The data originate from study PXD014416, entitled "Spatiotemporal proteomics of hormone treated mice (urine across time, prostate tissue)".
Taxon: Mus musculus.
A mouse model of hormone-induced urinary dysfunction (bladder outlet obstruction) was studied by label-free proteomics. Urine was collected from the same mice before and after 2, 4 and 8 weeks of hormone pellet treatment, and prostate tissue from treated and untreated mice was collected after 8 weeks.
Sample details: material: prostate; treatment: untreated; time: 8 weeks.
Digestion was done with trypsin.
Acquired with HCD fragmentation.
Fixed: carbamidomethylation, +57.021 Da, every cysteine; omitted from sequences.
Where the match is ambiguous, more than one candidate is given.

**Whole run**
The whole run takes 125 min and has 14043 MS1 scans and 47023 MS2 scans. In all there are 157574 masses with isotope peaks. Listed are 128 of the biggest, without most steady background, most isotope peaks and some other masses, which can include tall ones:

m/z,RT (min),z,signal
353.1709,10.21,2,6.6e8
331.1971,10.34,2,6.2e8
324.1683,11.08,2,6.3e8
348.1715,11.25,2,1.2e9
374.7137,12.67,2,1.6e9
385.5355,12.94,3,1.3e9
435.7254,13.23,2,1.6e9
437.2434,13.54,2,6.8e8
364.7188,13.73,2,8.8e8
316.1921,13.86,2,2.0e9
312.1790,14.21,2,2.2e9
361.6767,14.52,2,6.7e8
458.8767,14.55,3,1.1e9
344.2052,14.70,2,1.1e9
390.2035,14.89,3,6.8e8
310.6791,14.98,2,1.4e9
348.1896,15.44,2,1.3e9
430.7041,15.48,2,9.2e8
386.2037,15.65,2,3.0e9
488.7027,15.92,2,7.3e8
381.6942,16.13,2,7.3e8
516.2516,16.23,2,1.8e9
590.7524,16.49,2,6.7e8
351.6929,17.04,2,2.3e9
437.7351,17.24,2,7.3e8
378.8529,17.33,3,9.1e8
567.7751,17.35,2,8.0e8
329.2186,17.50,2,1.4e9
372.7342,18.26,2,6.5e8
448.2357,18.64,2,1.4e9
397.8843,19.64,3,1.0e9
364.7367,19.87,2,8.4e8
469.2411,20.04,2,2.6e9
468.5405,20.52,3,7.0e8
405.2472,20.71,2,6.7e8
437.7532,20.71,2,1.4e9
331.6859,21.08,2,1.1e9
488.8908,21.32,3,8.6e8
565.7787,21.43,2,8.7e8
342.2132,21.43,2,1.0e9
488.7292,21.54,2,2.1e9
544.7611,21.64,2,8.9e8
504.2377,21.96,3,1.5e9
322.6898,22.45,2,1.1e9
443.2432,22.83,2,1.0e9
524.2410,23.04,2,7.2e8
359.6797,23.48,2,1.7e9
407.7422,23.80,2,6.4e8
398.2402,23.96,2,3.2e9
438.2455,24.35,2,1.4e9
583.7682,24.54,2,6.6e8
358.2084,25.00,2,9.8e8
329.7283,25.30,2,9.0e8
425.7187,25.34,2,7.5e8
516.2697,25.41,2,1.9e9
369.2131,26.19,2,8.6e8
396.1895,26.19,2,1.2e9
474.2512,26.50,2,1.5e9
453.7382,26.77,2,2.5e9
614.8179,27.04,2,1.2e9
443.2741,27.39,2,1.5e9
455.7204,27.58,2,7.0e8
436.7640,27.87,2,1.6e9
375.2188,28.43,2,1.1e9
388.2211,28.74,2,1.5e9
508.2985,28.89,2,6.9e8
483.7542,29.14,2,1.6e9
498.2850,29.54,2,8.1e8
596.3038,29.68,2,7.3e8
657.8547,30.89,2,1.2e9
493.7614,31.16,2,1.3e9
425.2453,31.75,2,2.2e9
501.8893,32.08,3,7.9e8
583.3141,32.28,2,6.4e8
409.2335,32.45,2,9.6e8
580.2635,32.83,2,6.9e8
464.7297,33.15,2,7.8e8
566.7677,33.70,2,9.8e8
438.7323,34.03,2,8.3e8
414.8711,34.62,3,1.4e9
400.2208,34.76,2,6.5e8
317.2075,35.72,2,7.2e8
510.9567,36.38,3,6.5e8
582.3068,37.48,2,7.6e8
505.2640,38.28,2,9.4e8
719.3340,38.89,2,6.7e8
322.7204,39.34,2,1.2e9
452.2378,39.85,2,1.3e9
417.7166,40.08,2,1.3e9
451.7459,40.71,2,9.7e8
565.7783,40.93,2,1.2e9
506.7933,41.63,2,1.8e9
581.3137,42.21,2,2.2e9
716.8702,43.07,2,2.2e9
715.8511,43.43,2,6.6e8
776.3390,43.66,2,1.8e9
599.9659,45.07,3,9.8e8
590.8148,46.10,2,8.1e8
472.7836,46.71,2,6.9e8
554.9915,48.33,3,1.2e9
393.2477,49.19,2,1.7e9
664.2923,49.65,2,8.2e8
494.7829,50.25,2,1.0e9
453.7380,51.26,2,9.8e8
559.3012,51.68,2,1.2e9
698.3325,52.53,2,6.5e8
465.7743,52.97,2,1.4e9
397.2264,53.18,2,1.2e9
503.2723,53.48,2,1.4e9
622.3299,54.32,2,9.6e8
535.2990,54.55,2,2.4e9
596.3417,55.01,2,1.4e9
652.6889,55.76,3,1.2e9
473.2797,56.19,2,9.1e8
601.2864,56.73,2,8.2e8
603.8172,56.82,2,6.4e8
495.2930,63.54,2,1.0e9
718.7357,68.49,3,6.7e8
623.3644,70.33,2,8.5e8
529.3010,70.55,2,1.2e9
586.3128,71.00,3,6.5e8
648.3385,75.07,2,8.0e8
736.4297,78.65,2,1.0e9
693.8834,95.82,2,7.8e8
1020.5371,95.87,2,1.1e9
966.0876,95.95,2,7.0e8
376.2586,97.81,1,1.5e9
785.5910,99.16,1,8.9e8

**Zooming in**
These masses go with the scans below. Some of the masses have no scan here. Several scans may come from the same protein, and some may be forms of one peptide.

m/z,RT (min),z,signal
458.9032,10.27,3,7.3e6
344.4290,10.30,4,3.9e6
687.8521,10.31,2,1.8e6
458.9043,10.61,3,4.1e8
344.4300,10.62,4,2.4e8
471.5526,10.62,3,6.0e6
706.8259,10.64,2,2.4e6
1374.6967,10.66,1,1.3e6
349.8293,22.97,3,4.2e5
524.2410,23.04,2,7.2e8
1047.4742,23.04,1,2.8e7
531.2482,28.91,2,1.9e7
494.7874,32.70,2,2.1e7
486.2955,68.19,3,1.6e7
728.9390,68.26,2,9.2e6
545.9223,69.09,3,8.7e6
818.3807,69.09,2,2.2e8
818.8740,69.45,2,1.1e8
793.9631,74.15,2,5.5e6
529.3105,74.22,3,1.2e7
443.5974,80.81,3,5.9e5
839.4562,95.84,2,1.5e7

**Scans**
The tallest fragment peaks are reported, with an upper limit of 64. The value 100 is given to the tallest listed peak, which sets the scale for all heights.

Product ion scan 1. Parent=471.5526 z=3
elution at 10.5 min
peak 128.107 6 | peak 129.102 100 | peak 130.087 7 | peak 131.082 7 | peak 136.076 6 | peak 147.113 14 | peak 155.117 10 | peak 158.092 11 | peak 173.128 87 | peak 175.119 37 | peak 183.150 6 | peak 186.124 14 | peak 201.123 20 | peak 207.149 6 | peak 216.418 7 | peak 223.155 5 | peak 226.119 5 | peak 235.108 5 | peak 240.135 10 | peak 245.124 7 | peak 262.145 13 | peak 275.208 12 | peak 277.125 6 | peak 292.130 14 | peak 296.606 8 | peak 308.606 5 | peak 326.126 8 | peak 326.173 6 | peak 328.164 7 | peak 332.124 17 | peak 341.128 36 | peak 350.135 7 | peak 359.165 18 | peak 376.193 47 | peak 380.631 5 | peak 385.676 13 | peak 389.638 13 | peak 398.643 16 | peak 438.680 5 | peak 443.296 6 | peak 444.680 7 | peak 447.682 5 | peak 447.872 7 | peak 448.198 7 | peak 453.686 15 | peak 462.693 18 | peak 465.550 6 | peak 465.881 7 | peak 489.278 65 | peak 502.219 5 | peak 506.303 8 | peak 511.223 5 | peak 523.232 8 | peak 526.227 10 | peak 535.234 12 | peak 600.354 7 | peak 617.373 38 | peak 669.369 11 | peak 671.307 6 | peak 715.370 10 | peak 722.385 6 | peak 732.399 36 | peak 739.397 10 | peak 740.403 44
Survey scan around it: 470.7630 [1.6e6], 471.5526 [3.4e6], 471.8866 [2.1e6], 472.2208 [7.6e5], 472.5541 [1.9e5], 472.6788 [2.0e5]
Peak labels:
175.119 y1 +R
376.193 y3 +NS
489.278 y4 +L
617.373 y5 +K
732.399 y6 +D
535.234 y9(2+) +PSD(ca)
671.307 y12(2+) +SGK
447.872 y12(3+)
341.128 b7(2+)
398.643 b8(2+) +D
462.693 b9(2+) +K
158.092 y1-NH3
245.124 y2-NH3
359.165 y3-NH3
715.370 y6-NH3
526.227 y9-H2O(2+)
332.124 b7-H2O(2+)
389.638 b8-H2O(2+)
453.686 b9-H2O(2+)
131.082 a2
465.550 p-H2O(3+)
465.881 p-NH3(3+)
186.124 internal GK
Sequence: ASGKPSDDKLNSR and a calcium ion in place of two protons (+37.947 Da), position not fixed by the fragments, 0.90
From: Protein-glutamine gamma-glutamyltransferase 4 (Tgm4, Q8BZH1)

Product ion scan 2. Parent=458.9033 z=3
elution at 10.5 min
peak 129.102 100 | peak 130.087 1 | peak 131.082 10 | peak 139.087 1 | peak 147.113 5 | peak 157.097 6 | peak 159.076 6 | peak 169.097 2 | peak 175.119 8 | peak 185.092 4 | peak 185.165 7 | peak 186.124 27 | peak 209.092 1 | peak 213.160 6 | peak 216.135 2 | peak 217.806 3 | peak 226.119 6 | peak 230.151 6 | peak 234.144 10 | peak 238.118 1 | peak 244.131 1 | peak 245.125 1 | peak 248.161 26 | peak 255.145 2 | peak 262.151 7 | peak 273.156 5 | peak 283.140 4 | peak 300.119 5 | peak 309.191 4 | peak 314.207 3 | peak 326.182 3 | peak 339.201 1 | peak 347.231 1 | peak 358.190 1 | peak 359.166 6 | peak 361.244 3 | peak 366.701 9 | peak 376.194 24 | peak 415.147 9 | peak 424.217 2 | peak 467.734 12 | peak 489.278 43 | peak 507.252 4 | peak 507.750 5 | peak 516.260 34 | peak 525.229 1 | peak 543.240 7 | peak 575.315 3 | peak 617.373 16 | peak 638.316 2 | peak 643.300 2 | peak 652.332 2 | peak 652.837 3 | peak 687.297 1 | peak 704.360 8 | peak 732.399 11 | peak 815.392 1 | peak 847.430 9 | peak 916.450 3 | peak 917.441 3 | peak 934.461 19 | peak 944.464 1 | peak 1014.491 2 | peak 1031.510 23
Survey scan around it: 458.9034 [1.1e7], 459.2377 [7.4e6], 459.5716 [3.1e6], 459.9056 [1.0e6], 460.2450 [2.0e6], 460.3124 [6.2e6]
Relative to scan 1, this peptide measures about 37.95 Da lighter. Shared peaks include scan 1's y1, y3, y4, y5 and y6. Shifted by that mass, divided by the ion's charge: scan 1's y9(2+) to 516.260, y12(2+) to 652.332.
Peak labels:
175.119 y1 +R
262.151 y2 +S
376.194 y3 +N
489.278 y4 +L
617.373 y5 +K
309.191 y5(2+)
732.399 y6 +D
366.701 y6(2+)
847.430 y7 +D
424.217 y7(2+)
934.461 y8 +S
467.734 y8(2+)
1031.510 y9 +P
516.260 y9(2+)
652.332 y12(2+) +SGK
159.076 b2 +AS
643.300 b7
245.125 y2-NH3
359.166 y3-NH3
916.450 y8-H2O
917.441 y8-NH3
1014.491 y9-NH3
507.252 y9-H2O(2+)
507.750 y9-NH3(2+)
326.182 b4-H2O
131.082 a2
157.097 internal PS-CO
185.092 internal PS
186.124 internal GK
216.135 internal DK-CO
244.131 internal DK
255.145 internal SGK-H2O
273.156 internal SGK
300.119 internal PSD
415.147 internal PSDD
543.240 internal PSDDK
Sequence: ASGKPSDDKLNSR, 0.99
From: Protein-glutamine gamma-glutamyltransferase 4 (Tgm4, Q8BZH1)

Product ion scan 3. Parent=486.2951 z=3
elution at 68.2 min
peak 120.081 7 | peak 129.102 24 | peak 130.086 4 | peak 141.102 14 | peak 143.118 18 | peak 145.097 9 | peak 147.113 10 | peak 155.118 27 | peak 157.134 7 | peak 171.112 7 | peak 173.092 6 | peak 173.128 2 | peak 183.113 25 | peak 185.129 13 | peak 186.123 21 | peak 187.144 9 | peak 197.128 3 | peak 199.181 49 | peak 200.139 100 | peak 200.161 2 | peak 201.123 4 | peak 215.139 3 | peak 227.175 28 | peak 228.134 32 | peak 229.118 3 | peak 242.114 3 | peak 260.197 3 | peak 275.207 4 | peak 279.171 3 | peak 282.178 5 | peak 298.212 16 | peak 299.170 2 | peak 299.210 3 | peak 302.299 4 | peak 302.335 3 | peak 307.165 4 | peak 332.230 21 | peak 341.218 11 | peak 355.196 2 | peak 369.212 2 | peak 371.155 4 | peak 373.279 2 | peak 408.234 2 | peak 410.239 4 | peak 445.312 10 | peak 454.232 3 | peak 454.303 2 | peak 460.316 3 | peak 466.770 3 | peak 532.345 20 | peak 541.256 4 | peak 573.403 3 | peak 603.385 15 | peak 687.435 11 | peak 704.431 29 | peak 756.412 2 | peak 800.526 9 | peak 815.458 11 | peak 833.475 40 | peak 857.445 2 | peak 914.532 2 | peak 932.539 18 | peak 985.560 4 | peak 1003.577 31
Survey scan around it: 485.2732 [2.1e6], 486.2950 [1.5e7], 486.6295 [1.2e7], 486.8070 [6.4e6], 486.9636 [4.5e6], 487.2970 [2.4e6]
Peak labels:
147.113 y1 +K
275.207 y2 +K
332.230 y3 +G
445.312 y4 +L
532.345 y5 +S
603.385 y6 +A
704.431 y7 +T
833.475 y8 +E
932.539 y9 +V
466.770 y9(2+)
1003.577 y10 +A
228.134 b2 +NI
341.218 b3 +L
454.303 b4 +I
129.102 y1-H2O
130.086 y1-NH3
815.458 y8-H2O
408.234 y8-H2O(2+)
914.532 y9-H2O
985.560 y10-H2O
200.139 a2
143.118 internal AV-CO
157.134 internal IA-CO
171.112 internal AV
173.128 internal SL-CO
183.113 internal SL-H2O
185.129 internal IA
186.123 internal GK
199.181 internal IL-CO
201.123 internal SL
227.175 internal IL
229.118 internal VE
298.212 internal LIA
299.210 internal LGK
Sequence: NILIAVETASLGKK, 0.50 / NILIAVETASIGKK, 0.50
The I/L forms fit the peaks equally well.
From: Protein-glutamine gamma-glutamyltransferase 4 (Tgm4, Q8BZH1)
Further peaks fit a co-eluting peptide: ATLNLSLLK (2+), giving b2 173.092, y2 260.197, y3 373.279, y4 460.316, y6 687.435, y7 800.526

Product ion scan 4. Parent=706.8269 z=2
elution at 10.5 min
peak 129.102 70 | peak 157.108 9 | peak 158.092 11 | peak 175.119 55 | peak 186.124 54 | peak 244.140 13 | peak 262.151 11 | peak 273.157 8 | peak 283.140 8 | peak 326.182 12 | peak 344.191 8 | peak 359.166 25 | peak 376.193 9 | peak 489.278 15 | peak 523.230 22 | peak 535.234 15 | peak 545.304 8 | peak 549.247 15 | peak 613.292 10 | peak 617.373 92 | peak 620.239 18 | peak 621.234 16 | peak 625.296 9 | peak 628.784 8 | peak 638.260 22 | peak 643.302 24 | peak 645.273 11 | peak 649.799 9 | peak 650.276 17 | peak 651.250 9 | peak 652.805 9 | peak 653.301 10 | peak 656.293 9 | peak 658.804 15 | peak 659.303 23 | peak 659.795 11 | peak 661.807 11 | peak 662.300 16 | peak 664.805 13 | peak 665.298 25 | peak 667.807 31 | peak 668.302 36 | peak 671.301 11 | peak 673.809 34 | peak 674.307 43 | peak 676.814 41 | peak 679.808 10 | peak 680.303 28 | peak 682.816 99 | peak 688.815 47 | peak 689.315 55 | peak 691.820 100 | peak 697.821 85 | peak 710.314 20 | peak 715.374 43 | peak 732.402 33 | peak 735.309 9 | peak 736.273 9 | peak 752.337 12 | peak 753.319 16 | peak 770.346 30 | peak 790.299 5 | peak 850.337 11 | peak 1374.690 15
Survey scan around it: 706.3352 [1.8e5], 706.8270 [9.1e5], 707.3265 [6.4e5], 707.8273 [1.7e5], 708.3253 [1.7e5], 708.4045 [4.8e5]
Same neutral mass as scan 1, in a different charge state and at about the same time. A modification may sit on another residue here, which would move the fragments between the two sites. Shared peaks include that scan's y1, y3, y4, y5, y9(2+) and y12(2+).
Peak labels:
175.119 y1 +R
262.151 y2 +S
376.193 y3 +N
489.278 y4 +L
617.373 y5 +K
770.346 y6 +D(ca)
535.234 y9(2+) +PSD
671.301 y12(2+) +SGK
344.191 b4
643.302 b7 +PSD
157.108 y1-H2O
158.092 y1-NH3
244.140 y2-H2O
359.166 y3-NH3
752.337 y6-H2O
753.319 y6-NH3
662.300 y12-H2O(2+)
326.182 b4-H2O
625.296 b7-H2O
697.821 p-H2O(2+)
273.157 internal SGK
Sequence: ASGKPSDDKLNSR and a calcium ion in place of two protons (+37.947 Da), position not fixed by the fragments, 0.90
From: Protein-glutamine gamma-glutamyltransferase 4 (Tgm4, Q8BZH1)

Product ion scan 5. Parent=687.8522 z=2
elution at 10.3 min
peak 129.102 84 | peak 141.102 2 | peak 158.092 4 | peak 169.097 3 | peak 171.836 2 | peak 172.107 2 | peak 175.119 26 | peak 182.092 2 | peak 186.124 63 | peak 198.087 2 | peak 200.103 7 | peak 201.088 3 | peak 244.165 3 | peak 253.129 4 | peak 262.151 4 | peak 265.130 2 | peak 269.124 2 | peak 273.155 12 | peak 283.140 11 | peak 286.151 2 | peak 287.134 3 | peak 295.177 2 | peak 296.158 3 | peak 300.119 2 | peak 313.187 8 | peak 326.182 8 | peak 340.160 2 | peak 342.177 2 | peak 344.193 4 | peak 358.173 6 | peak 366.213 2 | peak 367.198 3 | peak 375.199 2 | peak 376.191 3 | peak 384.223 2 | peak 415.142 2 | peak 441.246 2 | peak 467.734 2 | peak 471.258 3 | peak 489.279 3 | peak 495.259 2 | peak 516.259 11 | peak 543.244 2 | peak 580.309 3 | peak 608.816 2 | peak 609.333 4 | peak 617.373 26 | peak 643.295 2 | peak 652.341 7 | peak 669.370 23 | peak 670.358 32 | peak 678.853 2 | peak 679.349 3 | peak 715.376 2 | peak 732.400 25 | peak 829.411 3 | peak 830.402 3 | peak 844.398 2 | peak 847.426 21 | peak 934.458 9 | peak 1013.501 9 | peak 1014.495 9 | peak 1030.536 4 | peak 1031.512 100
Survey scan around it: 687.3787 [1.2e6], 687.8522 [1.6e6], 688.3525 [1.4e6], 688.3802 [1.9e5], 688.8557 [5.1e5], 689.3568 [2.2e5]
The same neutral mass as scan 2, at another charge and at about the same time. The peaks in common include scan 2's y4, y5, y6, y7, y8, y8(2+), y9 and y9(2+).
Peak labels:
175.119 y1 +R
262.151 y2 +S
376.191 y3 +N
489.279 y4 +L
617.373 y5 +K
732.400 y6 +D
847.426 y7 +D
934.458 y8 +S
467.734 y8(2+)
1031.512 y9 +P
516.259 y9(2+)
580.309 y10(2+) +K
608.816 y11(2+) +G
344.193 b4
441.246 b5 +P
158.092 y1-NH3
715.376 y6-NH3
829.411 y7-H2O
830.402 y7-NH3
1013.501 y9-H2O
198.087 b3-H2O
326.182 b4-H2O
678.853 p-H2O(2+)
186.124 internal GK
273.155 internal SGK
295.177 internal KPS-H2O
300.119 internal PSD
313.187 internal KPS
471.258 internal DKLN
543.244 internal PSDDK
679.349 p-H2O(2+) isotope
Sequence: ASGKPSDDKLNSR, 0.99
From: Protein-glutamine gamma-glutamyltransferase 4 (Tgm4, Q8BZH1)

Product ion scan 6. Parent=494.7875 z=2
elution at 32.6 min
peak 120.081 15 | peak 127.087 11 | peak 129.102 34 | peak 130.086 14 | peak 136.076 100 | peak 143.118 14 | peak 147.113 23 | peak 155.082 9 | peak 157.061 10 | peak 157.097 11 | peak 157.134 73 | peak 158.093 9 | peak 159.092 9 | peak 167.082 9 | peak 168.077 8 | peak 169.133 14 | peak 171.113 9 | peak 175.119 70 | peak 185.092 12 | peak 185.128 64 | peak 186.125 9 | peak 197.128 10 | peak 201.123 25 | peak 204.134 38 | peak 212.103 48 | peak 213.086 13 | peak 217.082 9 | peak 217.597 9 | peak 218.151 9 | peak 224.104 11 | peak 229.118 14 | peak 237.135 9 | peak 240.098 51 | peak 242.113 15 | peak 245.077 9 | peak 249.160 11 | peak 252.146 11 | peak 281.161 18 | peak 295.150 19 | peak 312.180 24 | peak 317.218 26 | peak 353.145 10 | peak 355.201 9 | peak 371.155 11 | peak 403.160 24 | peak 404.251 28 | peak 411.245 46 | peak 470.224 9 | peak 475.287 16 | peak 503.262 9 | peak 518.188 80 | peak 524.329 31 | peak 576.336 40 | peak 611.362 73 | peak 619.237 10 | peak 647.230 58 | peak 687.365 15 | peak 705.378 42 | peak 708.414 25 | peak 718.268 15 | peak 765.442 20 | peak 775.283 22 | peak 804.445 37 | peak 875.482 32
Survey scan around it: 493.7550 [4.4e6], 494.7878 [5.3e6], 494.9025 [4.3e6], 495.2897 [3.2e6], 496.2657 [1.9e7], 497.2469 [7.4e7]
Peak labels:
147.113 y1 +K
204.134 y2 +G
317.218 y3 +L
404.251 y4 +S
475.287 y5 +A
576.336 y6 +T
705.378 y7 +E
804.445 y8 +V
875.482 y9 +A
185.128 b2 +IA
129.102 y1-H2O
130.086 y1-NH3
186.125 y2-H2O
687.365 y7-H2O
157.134 a2
Sequence: IAVETASLGK, 0.50 / IAVETASIGK, 0.50
The I/L forms fit the peaks equally well.
From: Protein-glutamine gamma-glutamyltransferase 4 (Tgm4, Q8BZH1)

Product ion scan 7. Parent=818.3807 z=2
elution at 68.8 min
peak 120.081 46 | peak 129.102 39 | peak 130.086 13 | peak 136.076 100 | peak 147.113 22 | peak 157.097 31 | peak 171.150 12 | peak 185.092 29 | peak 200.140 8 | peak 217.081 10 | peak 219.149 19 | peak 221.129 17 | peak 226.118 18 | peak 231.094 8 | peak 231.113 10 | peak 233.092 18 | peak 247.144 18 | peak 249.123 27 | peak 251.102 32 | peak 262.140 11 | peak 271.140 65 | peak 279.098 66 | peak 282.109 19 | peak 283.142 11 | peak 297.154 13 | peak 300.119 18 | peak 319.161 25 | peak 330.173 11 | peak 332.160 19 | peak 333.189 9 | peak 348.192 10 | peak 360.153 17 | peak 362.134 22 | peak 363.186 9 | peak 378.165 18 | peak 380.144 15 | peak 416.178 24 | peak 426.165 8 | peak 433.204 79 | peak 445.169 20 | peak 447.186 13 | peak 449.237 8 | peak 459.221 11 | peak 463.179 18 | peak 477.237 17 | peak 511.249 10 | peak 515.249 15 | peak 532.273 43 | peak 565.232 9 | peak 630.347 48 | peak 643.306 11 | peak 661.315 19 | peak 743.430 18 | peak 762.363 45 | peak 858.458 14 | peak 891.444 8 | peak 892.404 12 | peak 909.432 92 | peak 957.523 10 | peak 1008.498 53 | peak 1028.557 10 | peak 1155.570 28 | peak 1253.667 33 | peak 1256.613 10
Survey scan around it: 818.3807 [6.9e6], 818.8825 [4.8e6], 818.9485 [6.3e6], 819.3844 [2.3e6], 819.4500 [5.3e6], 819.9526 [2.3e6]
Peak labels:
147.113 y1 +K
262.140 y2 +D
319.161 y3 +G
433.204 y4 +N
532.273 y5 +V
661.315 y6 +E
762.363 y7 +T
909.432 y8 +F
1008.498 y9 +V
1155.570 y10 +F
1256.613 y11 +T
279.098 b2 +YD
380.144 b3 +T
129.102 y1-H2O
130.086 y1-NH3
416.178 y4-NH3
515.249 y5-NH3
643.306 y6-H2O
892.404 y8-NH3
362.134 b3-H2O
463.179 b4-H2O
251.102 a2
217.081 internal DT
219.149 internal FV-CO
221.129 internal TF-CO
231.113 internal TF-H2O
247.144 internal FV
249.123 internal TF
271.140 internal VNG
348.192 internal TFV
360.153 internal FTE-H2O
378.165 internal FTE
449.237 internal TTFV
477.237 internal VFTE
120.081 immonium F
136.076 immonium Y
Sequence: YDTTFVFTEVNGDK, 0.99
From: Protein-glutamine gamma-glutamyltransferase 4 (Tgm4, Q8BZH1)

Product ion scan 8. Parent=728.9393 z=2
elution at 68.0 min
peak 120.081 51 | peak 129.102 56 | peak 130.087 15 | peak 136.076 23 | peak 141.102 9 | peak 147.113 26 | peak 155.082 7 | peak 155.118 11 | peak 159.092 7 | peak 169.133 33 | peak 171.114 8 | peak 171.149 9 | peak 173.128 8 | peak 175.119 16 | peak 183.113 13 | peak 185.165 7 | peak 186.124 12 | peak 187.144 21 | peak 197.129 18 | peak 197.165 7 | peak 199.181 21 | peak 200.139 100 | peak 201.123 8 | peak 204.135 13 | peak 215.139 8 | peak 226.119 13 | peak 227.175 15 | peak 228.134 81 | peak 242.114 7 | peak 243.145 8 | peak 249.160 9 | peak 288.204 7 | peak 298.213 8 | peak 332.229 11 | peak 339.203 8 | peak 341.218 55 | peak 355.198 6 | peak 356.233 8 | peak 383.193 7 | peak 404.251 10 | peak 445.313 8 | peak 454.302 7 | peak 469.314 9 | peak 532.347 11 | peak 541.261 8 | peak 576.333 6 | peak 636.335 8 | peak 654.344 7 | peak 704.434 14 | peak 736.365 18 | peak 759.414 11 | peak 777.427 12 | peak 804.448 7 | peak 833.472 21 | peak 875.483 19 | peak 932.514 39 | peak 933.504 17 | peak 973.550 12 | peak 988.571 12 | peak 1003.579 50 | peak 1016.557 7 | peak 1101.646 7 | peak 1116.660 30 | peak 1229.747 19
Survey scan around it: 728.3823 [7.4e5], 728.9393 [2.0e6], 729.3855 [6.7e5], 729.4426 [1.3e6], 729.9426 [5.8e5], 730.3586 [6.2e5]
Peak labels:
147.113 y1 +K
332.229 y3 +GK
445.313 y4 +L
532.347 y5 +S
704.434 y7 +TA
833.472 y8 +E
1003.579 y10 +AV
1116.660 y11 +I
1229.747 y12 +L
228.134 b2 +NI
341.218 b3 +L
454.302 b4 +I
129.102 y1-H2O
130.087 y1-NH3
200.139 a2
298.213 internal LIA
Sequence: NILIAVETASLGKK, 0.50 / NILIAVETASIGKK, 0.50
The I/L forms fit the peaks equally well.
From: Protein-glutamine gamma-glutamyltransferase 4 (Tgm4, Q8BZH1)

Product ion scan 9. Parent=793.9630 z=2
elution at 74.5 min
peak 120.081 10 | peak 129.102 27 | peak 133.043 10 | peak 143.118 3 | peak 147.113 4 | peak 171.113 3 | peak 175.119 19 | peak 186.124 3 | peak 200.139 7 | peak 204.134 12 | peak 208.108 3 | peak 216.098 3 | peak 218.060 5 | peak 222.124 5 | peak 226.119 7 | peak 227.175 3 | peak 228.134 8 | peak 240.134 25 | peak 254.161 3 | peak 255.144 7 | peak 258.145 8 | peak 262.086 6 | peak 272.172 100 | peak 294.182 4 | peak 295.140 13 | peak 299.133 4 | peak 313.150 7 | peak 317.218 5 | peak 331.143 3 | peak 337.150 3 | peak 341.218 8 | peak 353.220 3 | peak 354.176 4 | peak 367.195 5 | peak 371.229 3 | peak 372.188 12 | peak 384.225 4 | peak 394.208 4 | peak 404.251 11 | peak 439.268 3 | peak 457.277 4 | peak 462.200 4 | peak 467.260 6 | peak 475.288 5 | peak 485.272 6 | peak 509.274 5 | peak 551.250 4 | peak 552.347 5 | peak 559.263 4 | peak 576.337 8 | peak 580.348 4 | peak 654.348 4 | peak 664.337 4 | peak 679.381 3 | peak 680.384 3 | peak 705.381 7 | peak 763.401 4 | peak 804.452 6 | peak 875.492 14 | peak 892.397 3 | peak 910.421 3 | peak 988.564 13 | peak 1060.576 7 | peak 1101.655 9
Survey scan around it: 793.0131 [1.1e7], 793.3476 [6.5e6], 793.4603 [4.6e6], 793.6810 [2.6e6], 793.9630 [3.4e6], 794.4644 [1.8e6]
Peak labels:
147.113 y1 +K
204.134 y2 +G
317.218 y3 +L
404.251 y4 +S
475.288 y5 +A
576.337 y6 +T
705.381 y7 +E
804.452 y8 +V
875.492 y9 +A
988.564 y10 +I
1101.655 y11 +L
258.145 b2 +EK
372.188 b3 +N
485.272 b4 +I
129.102 y1-H2O
186.124 y2-H2O
457.277 y5-H2O
240.134 b2-H2O
354.176 b3-H2O
467.260 b4-H2O
580.348 b5-H2O
341.218 internal NIL
Sequence: EKNILIAVETASLGK selected as M+1, 0.50 / EKNILIAVETASIGK selected as M+1, 0.50
The I/L forms fit the peaks equally well.
From: Protein-glutamine gamma-glutamyltransferase 4 (Tgm4, Q8BZH1)

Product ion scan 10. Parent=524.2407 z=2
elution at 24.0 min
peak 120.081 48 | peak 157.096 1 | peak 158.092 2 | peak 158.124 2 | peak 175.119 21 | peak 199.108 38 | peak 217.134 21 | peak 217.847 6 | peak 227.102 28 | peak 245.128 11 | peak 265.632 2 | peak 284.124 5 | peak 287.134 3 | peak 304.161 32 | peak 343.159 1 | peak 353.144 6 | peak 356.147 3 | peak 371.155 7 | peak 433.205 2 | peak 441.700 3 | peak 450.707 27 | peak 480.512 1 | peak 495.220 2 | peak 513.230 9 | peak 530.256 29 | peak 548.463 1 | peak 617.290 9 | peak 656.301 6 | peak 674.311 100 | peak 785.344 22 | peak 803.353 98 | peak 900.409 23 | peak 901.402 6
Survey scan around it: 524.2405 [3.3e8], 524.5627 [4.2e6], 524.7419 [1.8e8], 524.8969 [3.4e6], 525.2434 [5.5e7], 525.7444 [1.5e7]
Peak labels:
175.119 y1 +R
304.161 y2 +E
433.205 y3 +E
530.256 y4 +P
265.632 y4(2+)
617.290 y5 +S
674.311 y6 +G
803.353 y7 +E
900.409 y8 +P
450.707 y8(2+)
245.128 b2 +FP
158.092 y1-NH3
287.134 y2-NH3
513.230 y4-NH3
656.301 y6-H2O
785.344 y7-H2O
441.700 y8-H2O(2+)
217.134 a2
199.108 internal PE-CO
227.102 internal PE
284.124 internal PEG
356.147 internal PEE
371.155 internal PEGS
120.081 immonium F
Sequence: FPEGSPEER, 0.99
From: Protein-glutamine gamma-glutamyltransferase 4 (Tgm4, Q8BZH1)

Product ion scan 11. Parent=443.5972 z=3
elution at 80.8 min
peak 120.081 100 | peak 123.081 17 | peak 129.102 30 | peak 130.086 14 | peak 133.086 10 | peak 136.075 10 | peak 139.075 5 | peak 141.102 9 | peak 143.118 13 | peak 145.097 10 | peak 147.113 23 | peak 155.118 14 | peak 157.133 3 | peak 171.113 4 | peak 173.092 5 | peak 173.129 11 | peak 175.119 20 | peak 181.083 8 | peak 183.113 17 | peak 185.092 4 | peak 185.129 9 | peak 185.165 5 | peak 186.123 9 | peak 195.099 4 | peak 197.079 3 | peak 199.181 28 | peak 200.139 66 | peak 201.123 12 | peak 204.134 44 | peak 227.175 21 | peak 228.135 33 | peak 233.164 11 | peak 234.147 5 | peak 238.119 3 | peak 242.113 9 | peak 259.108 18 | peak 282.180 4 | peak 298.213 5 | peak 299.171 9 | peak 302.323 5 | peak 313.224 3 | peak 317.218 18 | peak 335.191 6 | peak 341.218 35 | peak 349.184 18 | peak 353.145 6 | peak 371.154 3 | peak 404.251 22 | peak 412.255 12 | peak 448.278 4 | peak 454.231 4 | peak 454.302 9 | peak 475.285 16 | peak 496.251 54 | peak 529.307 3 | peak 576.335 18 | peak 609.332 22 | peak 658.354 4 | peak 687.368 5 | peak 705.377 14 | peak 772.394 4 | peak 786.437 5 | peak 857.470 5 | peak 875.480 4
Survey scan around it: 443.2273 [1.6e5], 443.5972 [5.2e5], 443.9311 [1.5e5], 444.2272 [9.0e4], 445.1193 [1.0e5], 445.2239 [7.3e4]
Peak labels:
147.113 y1 +K
204.134 y2 +G
317.218 y3 +L
404.251 y4 +S
475.285 y5 +A
576.335 y6 +T
705.377 y7 +E
875.480 y9 +AV
228.135 b2 +NI
341.218 b3 +L
454.302 b4 +I
129.102 y1-H2O
130.086 y1-NH3
186.123 y2-H2O
687.368 y7-H2O
786.437 y8-H2O
857.470 y9-H2O
200.139 a2
313.224 a3
298.213 internal LIA
Sequence: NILIAVETASLGK, 0.50 / NILIAVETASIGK, 0.50
The I/L forms fit the peaks equally well.
From: Protein-glutamine gamma-glutamyltransferase 4 (Tgm4, Q8BZH1)

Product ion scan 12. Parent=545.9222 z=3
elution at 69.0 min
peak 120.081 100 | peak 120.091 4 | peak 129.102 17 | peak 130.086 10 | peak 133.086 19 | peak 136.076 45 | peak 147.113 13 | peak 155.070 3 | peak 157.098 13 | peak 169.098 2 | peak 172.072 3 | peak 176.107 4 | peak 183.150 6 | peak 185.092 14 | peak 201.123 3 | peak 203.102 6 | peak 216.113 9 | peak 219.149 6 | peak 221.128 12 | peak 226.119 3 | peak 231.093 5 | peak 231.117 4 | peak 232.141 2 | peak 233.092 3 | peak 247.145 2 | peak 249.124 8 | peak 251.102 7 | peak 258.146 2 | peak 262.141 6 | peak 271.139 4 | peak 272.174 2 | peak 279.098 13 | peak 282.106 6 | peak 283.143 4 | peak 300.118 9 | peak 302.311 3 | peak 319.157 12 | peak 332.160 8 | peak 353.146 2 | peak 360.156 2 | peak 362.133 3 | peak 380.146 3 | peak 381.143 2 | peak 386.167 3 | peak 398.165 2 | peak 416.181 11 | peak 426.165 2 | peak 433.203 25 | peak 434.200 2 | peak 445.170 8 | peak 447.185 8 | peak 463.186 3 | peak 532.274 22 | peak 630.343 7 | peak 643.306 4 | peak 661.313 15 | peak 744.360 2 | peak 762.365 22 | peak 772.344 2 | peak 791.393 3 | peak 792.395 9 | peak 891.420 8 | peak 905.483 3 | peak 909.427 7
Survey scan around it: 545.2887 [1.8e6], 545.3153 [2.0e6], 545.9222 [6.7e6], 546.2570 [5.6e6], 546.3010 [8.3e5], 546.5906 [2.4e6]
The same neutral mass as scan 7, at another charge and at about the same time. The peaks in common include scan 7's y1, y2, y3, y4, y5, y6, y7 and y8.
Peak labels:
147.113 y1 +K
262.141 y2 +D
319.157 y3 +G
433.203 y4 +N
532.274 y5 +V
661.313 y6 +E
762.365 y7 +T
909.427 y8 +F
279.098 b2 +YD
380.146 b3 +T
129.102 y1-H2O
130.086 y1-NH3
416.181 y4-NH3
643.306 y6-H2O
744.360 y7-H2O
891.420 y8-H2O
362.133 b3-H2O
463.186 b4-H2O
251.102 a2
172.072 internal NG
185.092 internal TT-H2O
203.102 internal TT
219.149 internal FV-CO
221.128 internal TF-CO
247.145 internal FV
249.124 internal TF
271.139 internal VNG
386.167 internal VNGD
120.081 immonium F
136.076 immonium Y
Sequence: YDTTFVFTEVNGDK, 0.99
From: Protein-glutamine gamma-glutamyltransferase 4 (Tgm4, Q8BZH1)

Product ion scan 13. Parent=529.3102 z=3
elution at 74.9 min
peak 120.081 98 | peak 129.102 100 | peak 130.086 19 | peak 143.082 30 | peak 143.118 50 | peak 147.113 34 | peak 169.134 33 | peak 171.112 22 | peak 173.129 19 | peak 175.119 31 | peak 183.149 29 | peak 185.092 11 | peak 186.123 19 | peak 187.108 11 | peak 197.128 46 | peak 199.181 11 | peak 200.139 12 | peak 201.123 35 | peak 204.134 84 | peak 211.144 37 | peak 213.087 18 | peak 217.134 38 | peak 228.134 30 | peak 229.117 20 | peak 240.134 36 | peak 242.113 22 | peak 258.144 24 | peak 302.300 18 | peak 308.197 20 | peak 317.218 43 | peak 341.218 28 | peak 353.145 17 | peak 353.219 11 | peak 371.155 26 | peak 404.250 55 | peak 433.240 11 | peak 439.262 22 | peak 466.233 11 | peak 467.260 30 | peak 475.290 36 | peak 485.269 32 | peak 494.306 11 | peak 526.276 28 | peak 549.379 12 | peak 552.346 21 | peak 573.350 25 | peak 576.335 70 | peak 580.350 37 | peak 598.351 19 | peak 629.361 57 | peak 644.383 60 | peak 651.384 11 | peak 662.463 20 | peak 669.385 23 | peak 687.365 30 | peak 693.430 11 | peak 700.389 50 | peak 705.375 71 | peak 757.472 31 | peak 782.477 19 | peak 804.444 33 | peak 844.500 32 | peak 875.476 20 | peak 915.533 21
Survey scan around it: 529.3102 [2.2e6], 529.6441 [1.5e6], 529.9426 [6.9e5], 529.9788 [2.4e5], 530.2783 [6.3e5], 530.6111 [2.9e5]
Peak labels:
147.113 y1 +K
204.134 y2 +G
317.218 y3 +L
404.250 y4 +S
475.290 y5 +A
576.335 y6 +T
705.375 y7 +E
804.444 y8 +V
875.476 y9 +A
258.144 b2 +EK
485.269 b4 +NI
598.351 b5 +L
782.477 b7 +IA
129.102 y1-H2O
130.086 y1-NH3
186.123 y2-H2O
187.108 y2-NH3
687.365 y7-H2O
240.134 b2-H2O
467.260 b4-H2O
580.350 b5-H2O
693.430 b6-H2O
341.218 internal NIL
Sequence: EKNILIAVETASLGK, 0.50 / EKNILIAVETASIGK, 0.50
The I/L forms fit the peaks equally well.
From: Protein-glutamine gamma-glutamyltransferase 4 (Tgm4, Q8BZH1)

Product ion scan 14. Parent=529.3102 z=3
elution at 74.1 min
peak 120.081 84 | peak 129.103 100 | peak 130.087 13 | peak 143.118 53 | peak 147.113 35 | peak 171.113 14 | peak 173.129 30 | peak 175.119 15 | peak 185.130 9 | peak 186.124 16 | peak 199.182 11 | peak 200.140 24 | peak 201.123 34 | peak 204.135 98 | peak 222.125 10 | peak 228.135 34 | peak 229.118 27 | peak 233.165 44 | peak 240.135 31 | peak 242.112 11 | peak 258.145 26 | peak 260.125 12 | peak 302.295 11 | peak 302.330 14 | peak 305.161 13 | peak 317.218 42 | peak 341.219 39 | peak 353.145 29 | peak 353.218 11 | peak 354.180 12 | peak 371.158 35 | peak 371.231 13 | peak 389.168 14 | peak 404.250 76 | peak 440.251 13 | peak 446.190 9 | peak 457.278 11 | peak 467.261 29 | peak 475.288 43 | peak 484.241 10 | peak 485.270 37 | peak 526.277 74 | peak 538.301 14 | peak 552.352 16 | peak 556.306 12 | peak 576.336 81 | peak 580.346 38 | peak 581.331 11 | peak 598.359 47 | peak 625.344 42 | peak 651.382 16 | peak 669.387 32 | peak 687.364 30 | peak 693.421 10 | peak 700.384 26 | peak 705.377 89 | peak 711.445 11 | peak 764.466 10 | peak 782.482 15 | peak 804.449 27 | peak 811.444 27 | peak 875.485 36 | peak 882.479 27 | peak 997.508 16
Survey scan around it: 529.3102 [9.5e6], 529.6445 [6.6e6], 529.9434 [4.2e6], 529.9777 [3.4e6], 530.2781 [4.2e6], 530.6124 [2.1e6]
Peak labels:
147.113 y1 +K
204.135 y2 +G
317.218 y3 +L
404.250 y4 +S
475.288 y5 +A
576.336 y6 +T
705.377 y7 +E
804.449 y8 +V
875.485 y9 +A
258.145 b2 +EK
485.270 b4 +NI
598.359 b5 +L
711.445 b6 +I
782.482 b7 +A
129.103 y1-H2O
130.087 y1-NH3
186.124 y2-H2O
457.278 y5-H2O
687.364 y7-H2O
240.135 b2-H2O
354.180 b3-H2O
467.261 b4-H2O
580.346 b5-H2O
581.331 b5-NH3
693.421 b6-H2O
764.466 b7-H2O
143.118 internal AV-CO
171.113 internal AV
173.129 internal SL-CO
185.130 internal IA
200.140 internal NI-CO
201.123 internal SL
228.135 internal NI
229.118 internal VE
242.112 internal TAS-H2O
260.125 internal TAS
341.219 internal NIL
389.168 internal ETAS
Sequence: EKNILIAVETASLGK, 0.50 / EKNILIAVETASIGK, 0.50
The I/L forms fit the peaks equally well.
From: Protein-glutamine gamma-glutamyltransferase 4 (Tgm4, Q8BZH1)
Further peaks fit a co-eluting peptide: FISDKDASVVGFFR (3+), giving y1 175.119, y4 526.277, y5 625.344, y7 811.444, y8 882.479, y9 997.508

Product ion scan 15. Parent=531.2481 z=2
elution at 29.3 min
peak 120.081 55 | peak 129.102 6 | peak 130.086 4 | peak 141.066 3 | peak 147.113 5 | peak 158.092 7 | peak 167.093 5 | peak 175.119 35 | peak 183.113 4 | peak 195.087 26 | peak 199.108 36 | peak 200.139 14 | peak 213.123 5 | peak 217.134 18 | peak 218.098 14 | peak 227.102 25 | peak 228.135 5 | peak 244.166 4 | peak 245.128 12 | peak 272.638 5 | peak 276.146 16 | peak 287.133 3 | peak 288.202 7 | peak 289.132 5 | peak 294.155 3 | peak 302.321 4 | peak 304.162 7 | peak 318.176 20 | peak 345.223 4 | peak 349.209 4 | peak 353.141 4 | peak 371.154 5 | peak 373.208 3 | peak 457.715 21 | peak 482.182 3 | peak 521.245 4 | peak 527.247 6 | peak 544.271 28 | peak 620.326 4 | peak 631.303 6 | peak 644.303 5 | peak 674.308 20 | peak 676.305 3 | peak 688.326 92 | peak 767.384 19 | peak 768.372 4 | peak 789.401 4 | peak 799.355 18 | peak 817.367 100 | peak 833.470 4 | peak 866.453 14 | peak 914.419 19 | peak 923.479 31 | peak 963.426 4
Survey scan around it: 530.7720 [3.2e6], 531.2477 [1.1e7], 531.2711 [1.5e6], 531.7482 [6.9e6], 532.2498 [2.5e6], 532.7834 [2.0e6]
Against scan 10, the neutral mass is about 14.01 Da heavier. The peaks in common include that scan's b2, y1 and y2. Moved by the same mass, divided by the ion's charge: scan 10's y4 to 544.271, y4(2+) to 272.638, y5 to 631.303, y6 to 688.326, y7 to 817.367.
Peak labels:
175.119 y1 +R
304.162 y2 +E
544.271 y4 +PE(me)
272.638 y4(2+)
631.303 y5 +S
688.326 y6 +G
817.367 y7 +E
914.419 y8 +P
457.715 y8(2+)
245.128 b2 +FP
158.092 y1-NH3
287.133 y2-NH3
527.247 y4-NH3
799.355 y7-H2O
217.134 a2
199.108 internal PE-CO
227.102 internal PE
371.154 internal PEGS
120.081 immonium F
Sequence: FPEGSPE(me)ER, 0.70 / FPEGSPEE(me)R, 0.15
The peaks do not settle the modification site.
From: Protein-glutamine gamma-glutamyltransferase 4 (Tgm4, Q8BZH1)

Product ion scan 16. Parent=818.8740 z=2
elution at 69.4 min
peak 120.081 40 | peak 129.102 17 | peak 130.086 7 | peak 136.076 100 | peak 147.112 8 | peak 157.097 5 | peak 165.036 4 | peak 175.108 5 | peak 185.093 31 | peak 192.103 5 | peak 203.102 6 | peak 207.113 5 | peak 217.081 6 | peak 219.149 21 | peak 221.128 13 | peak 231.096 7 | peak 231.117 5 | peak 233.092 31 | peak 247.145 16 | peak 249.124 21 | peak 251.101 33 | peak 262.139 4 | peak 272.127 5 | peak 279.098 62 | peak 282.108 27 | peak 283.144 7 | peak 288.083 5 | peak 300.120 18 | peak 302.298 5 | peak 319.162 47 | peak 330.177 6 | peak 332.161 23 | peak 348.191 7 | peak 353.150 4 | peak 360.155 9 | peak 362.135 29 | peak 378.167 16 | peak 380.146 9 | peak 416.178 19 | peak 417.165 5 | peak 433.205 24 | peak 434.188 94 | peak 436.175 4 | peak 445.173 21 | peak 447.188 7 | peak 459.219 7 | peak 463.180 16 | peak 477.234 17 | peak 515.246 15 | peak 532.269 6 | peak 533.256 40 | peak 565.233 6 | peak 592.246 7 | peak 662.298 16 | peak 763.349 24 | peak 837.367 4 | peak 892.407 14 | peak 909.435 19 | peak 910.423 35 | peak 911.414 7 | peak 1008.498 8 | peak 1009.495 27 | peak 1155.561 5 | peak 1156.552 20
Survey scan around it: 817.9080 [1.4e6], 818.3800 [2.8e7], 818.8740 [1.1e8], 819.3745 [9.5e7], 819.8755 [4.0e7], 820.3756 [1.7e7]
Compared with scan 7, the neutral mass is about 0.99 Da heavier. Shared peaks include that scan's b2, b3, y1, y2 and y3. Shifted by that mass: that scan's y4 to 434.188, y5 to 533.256, y6 to 662.298, y7 to 763.349, y8 to 910.423.
Peak labels:
147.112 y1 +K
262.139 y2 +D
319.162 y3 +G
434.188 y4 +N(deam)
533.256 y5 +V
662.298 y6 +E
763.349 y7 +T
910.423 y8 +F
1009.495 y9 +V
1156.552 y10 +F
279.098 b2 +YD
380.146 b3 +T
129.102 y1-H2O
130.086 y1-NH3
416.178 y4-H2O
417.165 y4-NH3
515.246 y5-H2O
892.407 y8-H2O
362.135 b3-H2O
463.180 b4-H2O
251.101 a2
175.108 internal TT-CO
185.093 internal TT-H2O
203.102 internal TT
217.081 internal DT
219.149 internal FV-CO
221.128 internal TF-CO
231.096 internal TE
247.145 internal FV
249.124 internal TF
272.127 internal VN(deam)G
288.083 internal N(deam)GD
348.191 internal TFV
360.155 internal FTE-H2O
378.167 internal FTE
477.234 internal VFTE
120.081 immonium F
136.076 immonium Y
Sequence: YDTTFVFTEVN(deam)GDK, 0.98
From: Protein-glutamine gamma-glutamyltransferase 4 (Tgm4, Q8BZH1)

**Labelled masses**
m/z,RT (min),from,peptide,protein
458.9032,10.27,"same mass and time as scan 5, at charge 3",ASGKPSDDKLNSR,Tgm4
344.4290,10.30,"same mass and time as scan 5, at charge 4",ASGKPSDDKLNSR,Tgm4
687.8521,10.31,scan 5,ASGKPSDDKLNSR,Tgm4
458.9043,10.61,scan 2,ASGKPSDDKLNSR,Tgm4
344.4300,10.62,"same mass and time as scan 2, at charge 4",ASGKPSDDKLNSR,Tgm4
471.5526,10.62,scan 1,ASGKPSDDKLNSR with a calcium ion in place of two protons (+37.947 Da) (unlocalised),Tgm4
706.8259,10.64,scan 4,"ASGKPSDDKLNSR plus a calcium ion in place of two protons (+37.947 Da), site not determined",Tgm4
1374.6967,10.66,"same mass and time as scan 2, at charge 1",ASGKPSDDKLNSR,Tgm4
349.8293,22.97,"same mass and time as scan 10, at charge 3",FPEGSPEER,Tgm4
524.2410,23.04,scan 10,FPEGSPEER,Tgm4
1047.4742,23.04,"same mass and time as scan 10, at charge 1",FPEGSPEER,Tgm4
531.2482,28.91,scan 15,FPEGSPE(me)ER (site uncertain),Tgm4
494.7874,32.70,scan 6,IAVETASLGK (I or L uncertain),Tgm4
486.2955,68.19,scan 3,NILIAVETASLGKK (I or L uncertain),Tgm4
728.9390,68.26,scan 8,NILIAVETASLGKK (I or L uncertain),Tgm4
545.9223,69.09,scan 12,YDTTFVFTEVNGDK,Tgm4
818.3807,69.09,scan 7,YDTTFVFTEVNGDK,Tgm4
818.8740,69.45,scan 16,YDTTFVFTEVN(deam)GDK,Tgm4
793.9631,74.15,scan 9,EKNILIAVETASLGK selected as M+1 (I or L uncertain),Tgm4
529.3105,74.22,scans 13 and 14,EKNILIAVETASLGK (I or L uncertain),Tgm4
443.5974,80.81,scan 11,NILIAVETASLGK (I or L uncertain),Tgm4
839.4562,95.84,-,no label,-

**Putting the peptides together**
- Scans 1, 2, 3, 4, 5, 6, 7, 8, 9, 10, 11, 12, 13, 14, 15 and 16: 7 peptides of Protein-glutamine gamma-glutamyltransferase 4 (Tgm4, Q8BZH1). These scans cover residues 367-380, 392-407, 427-435 and 441-453 of its 670 residues.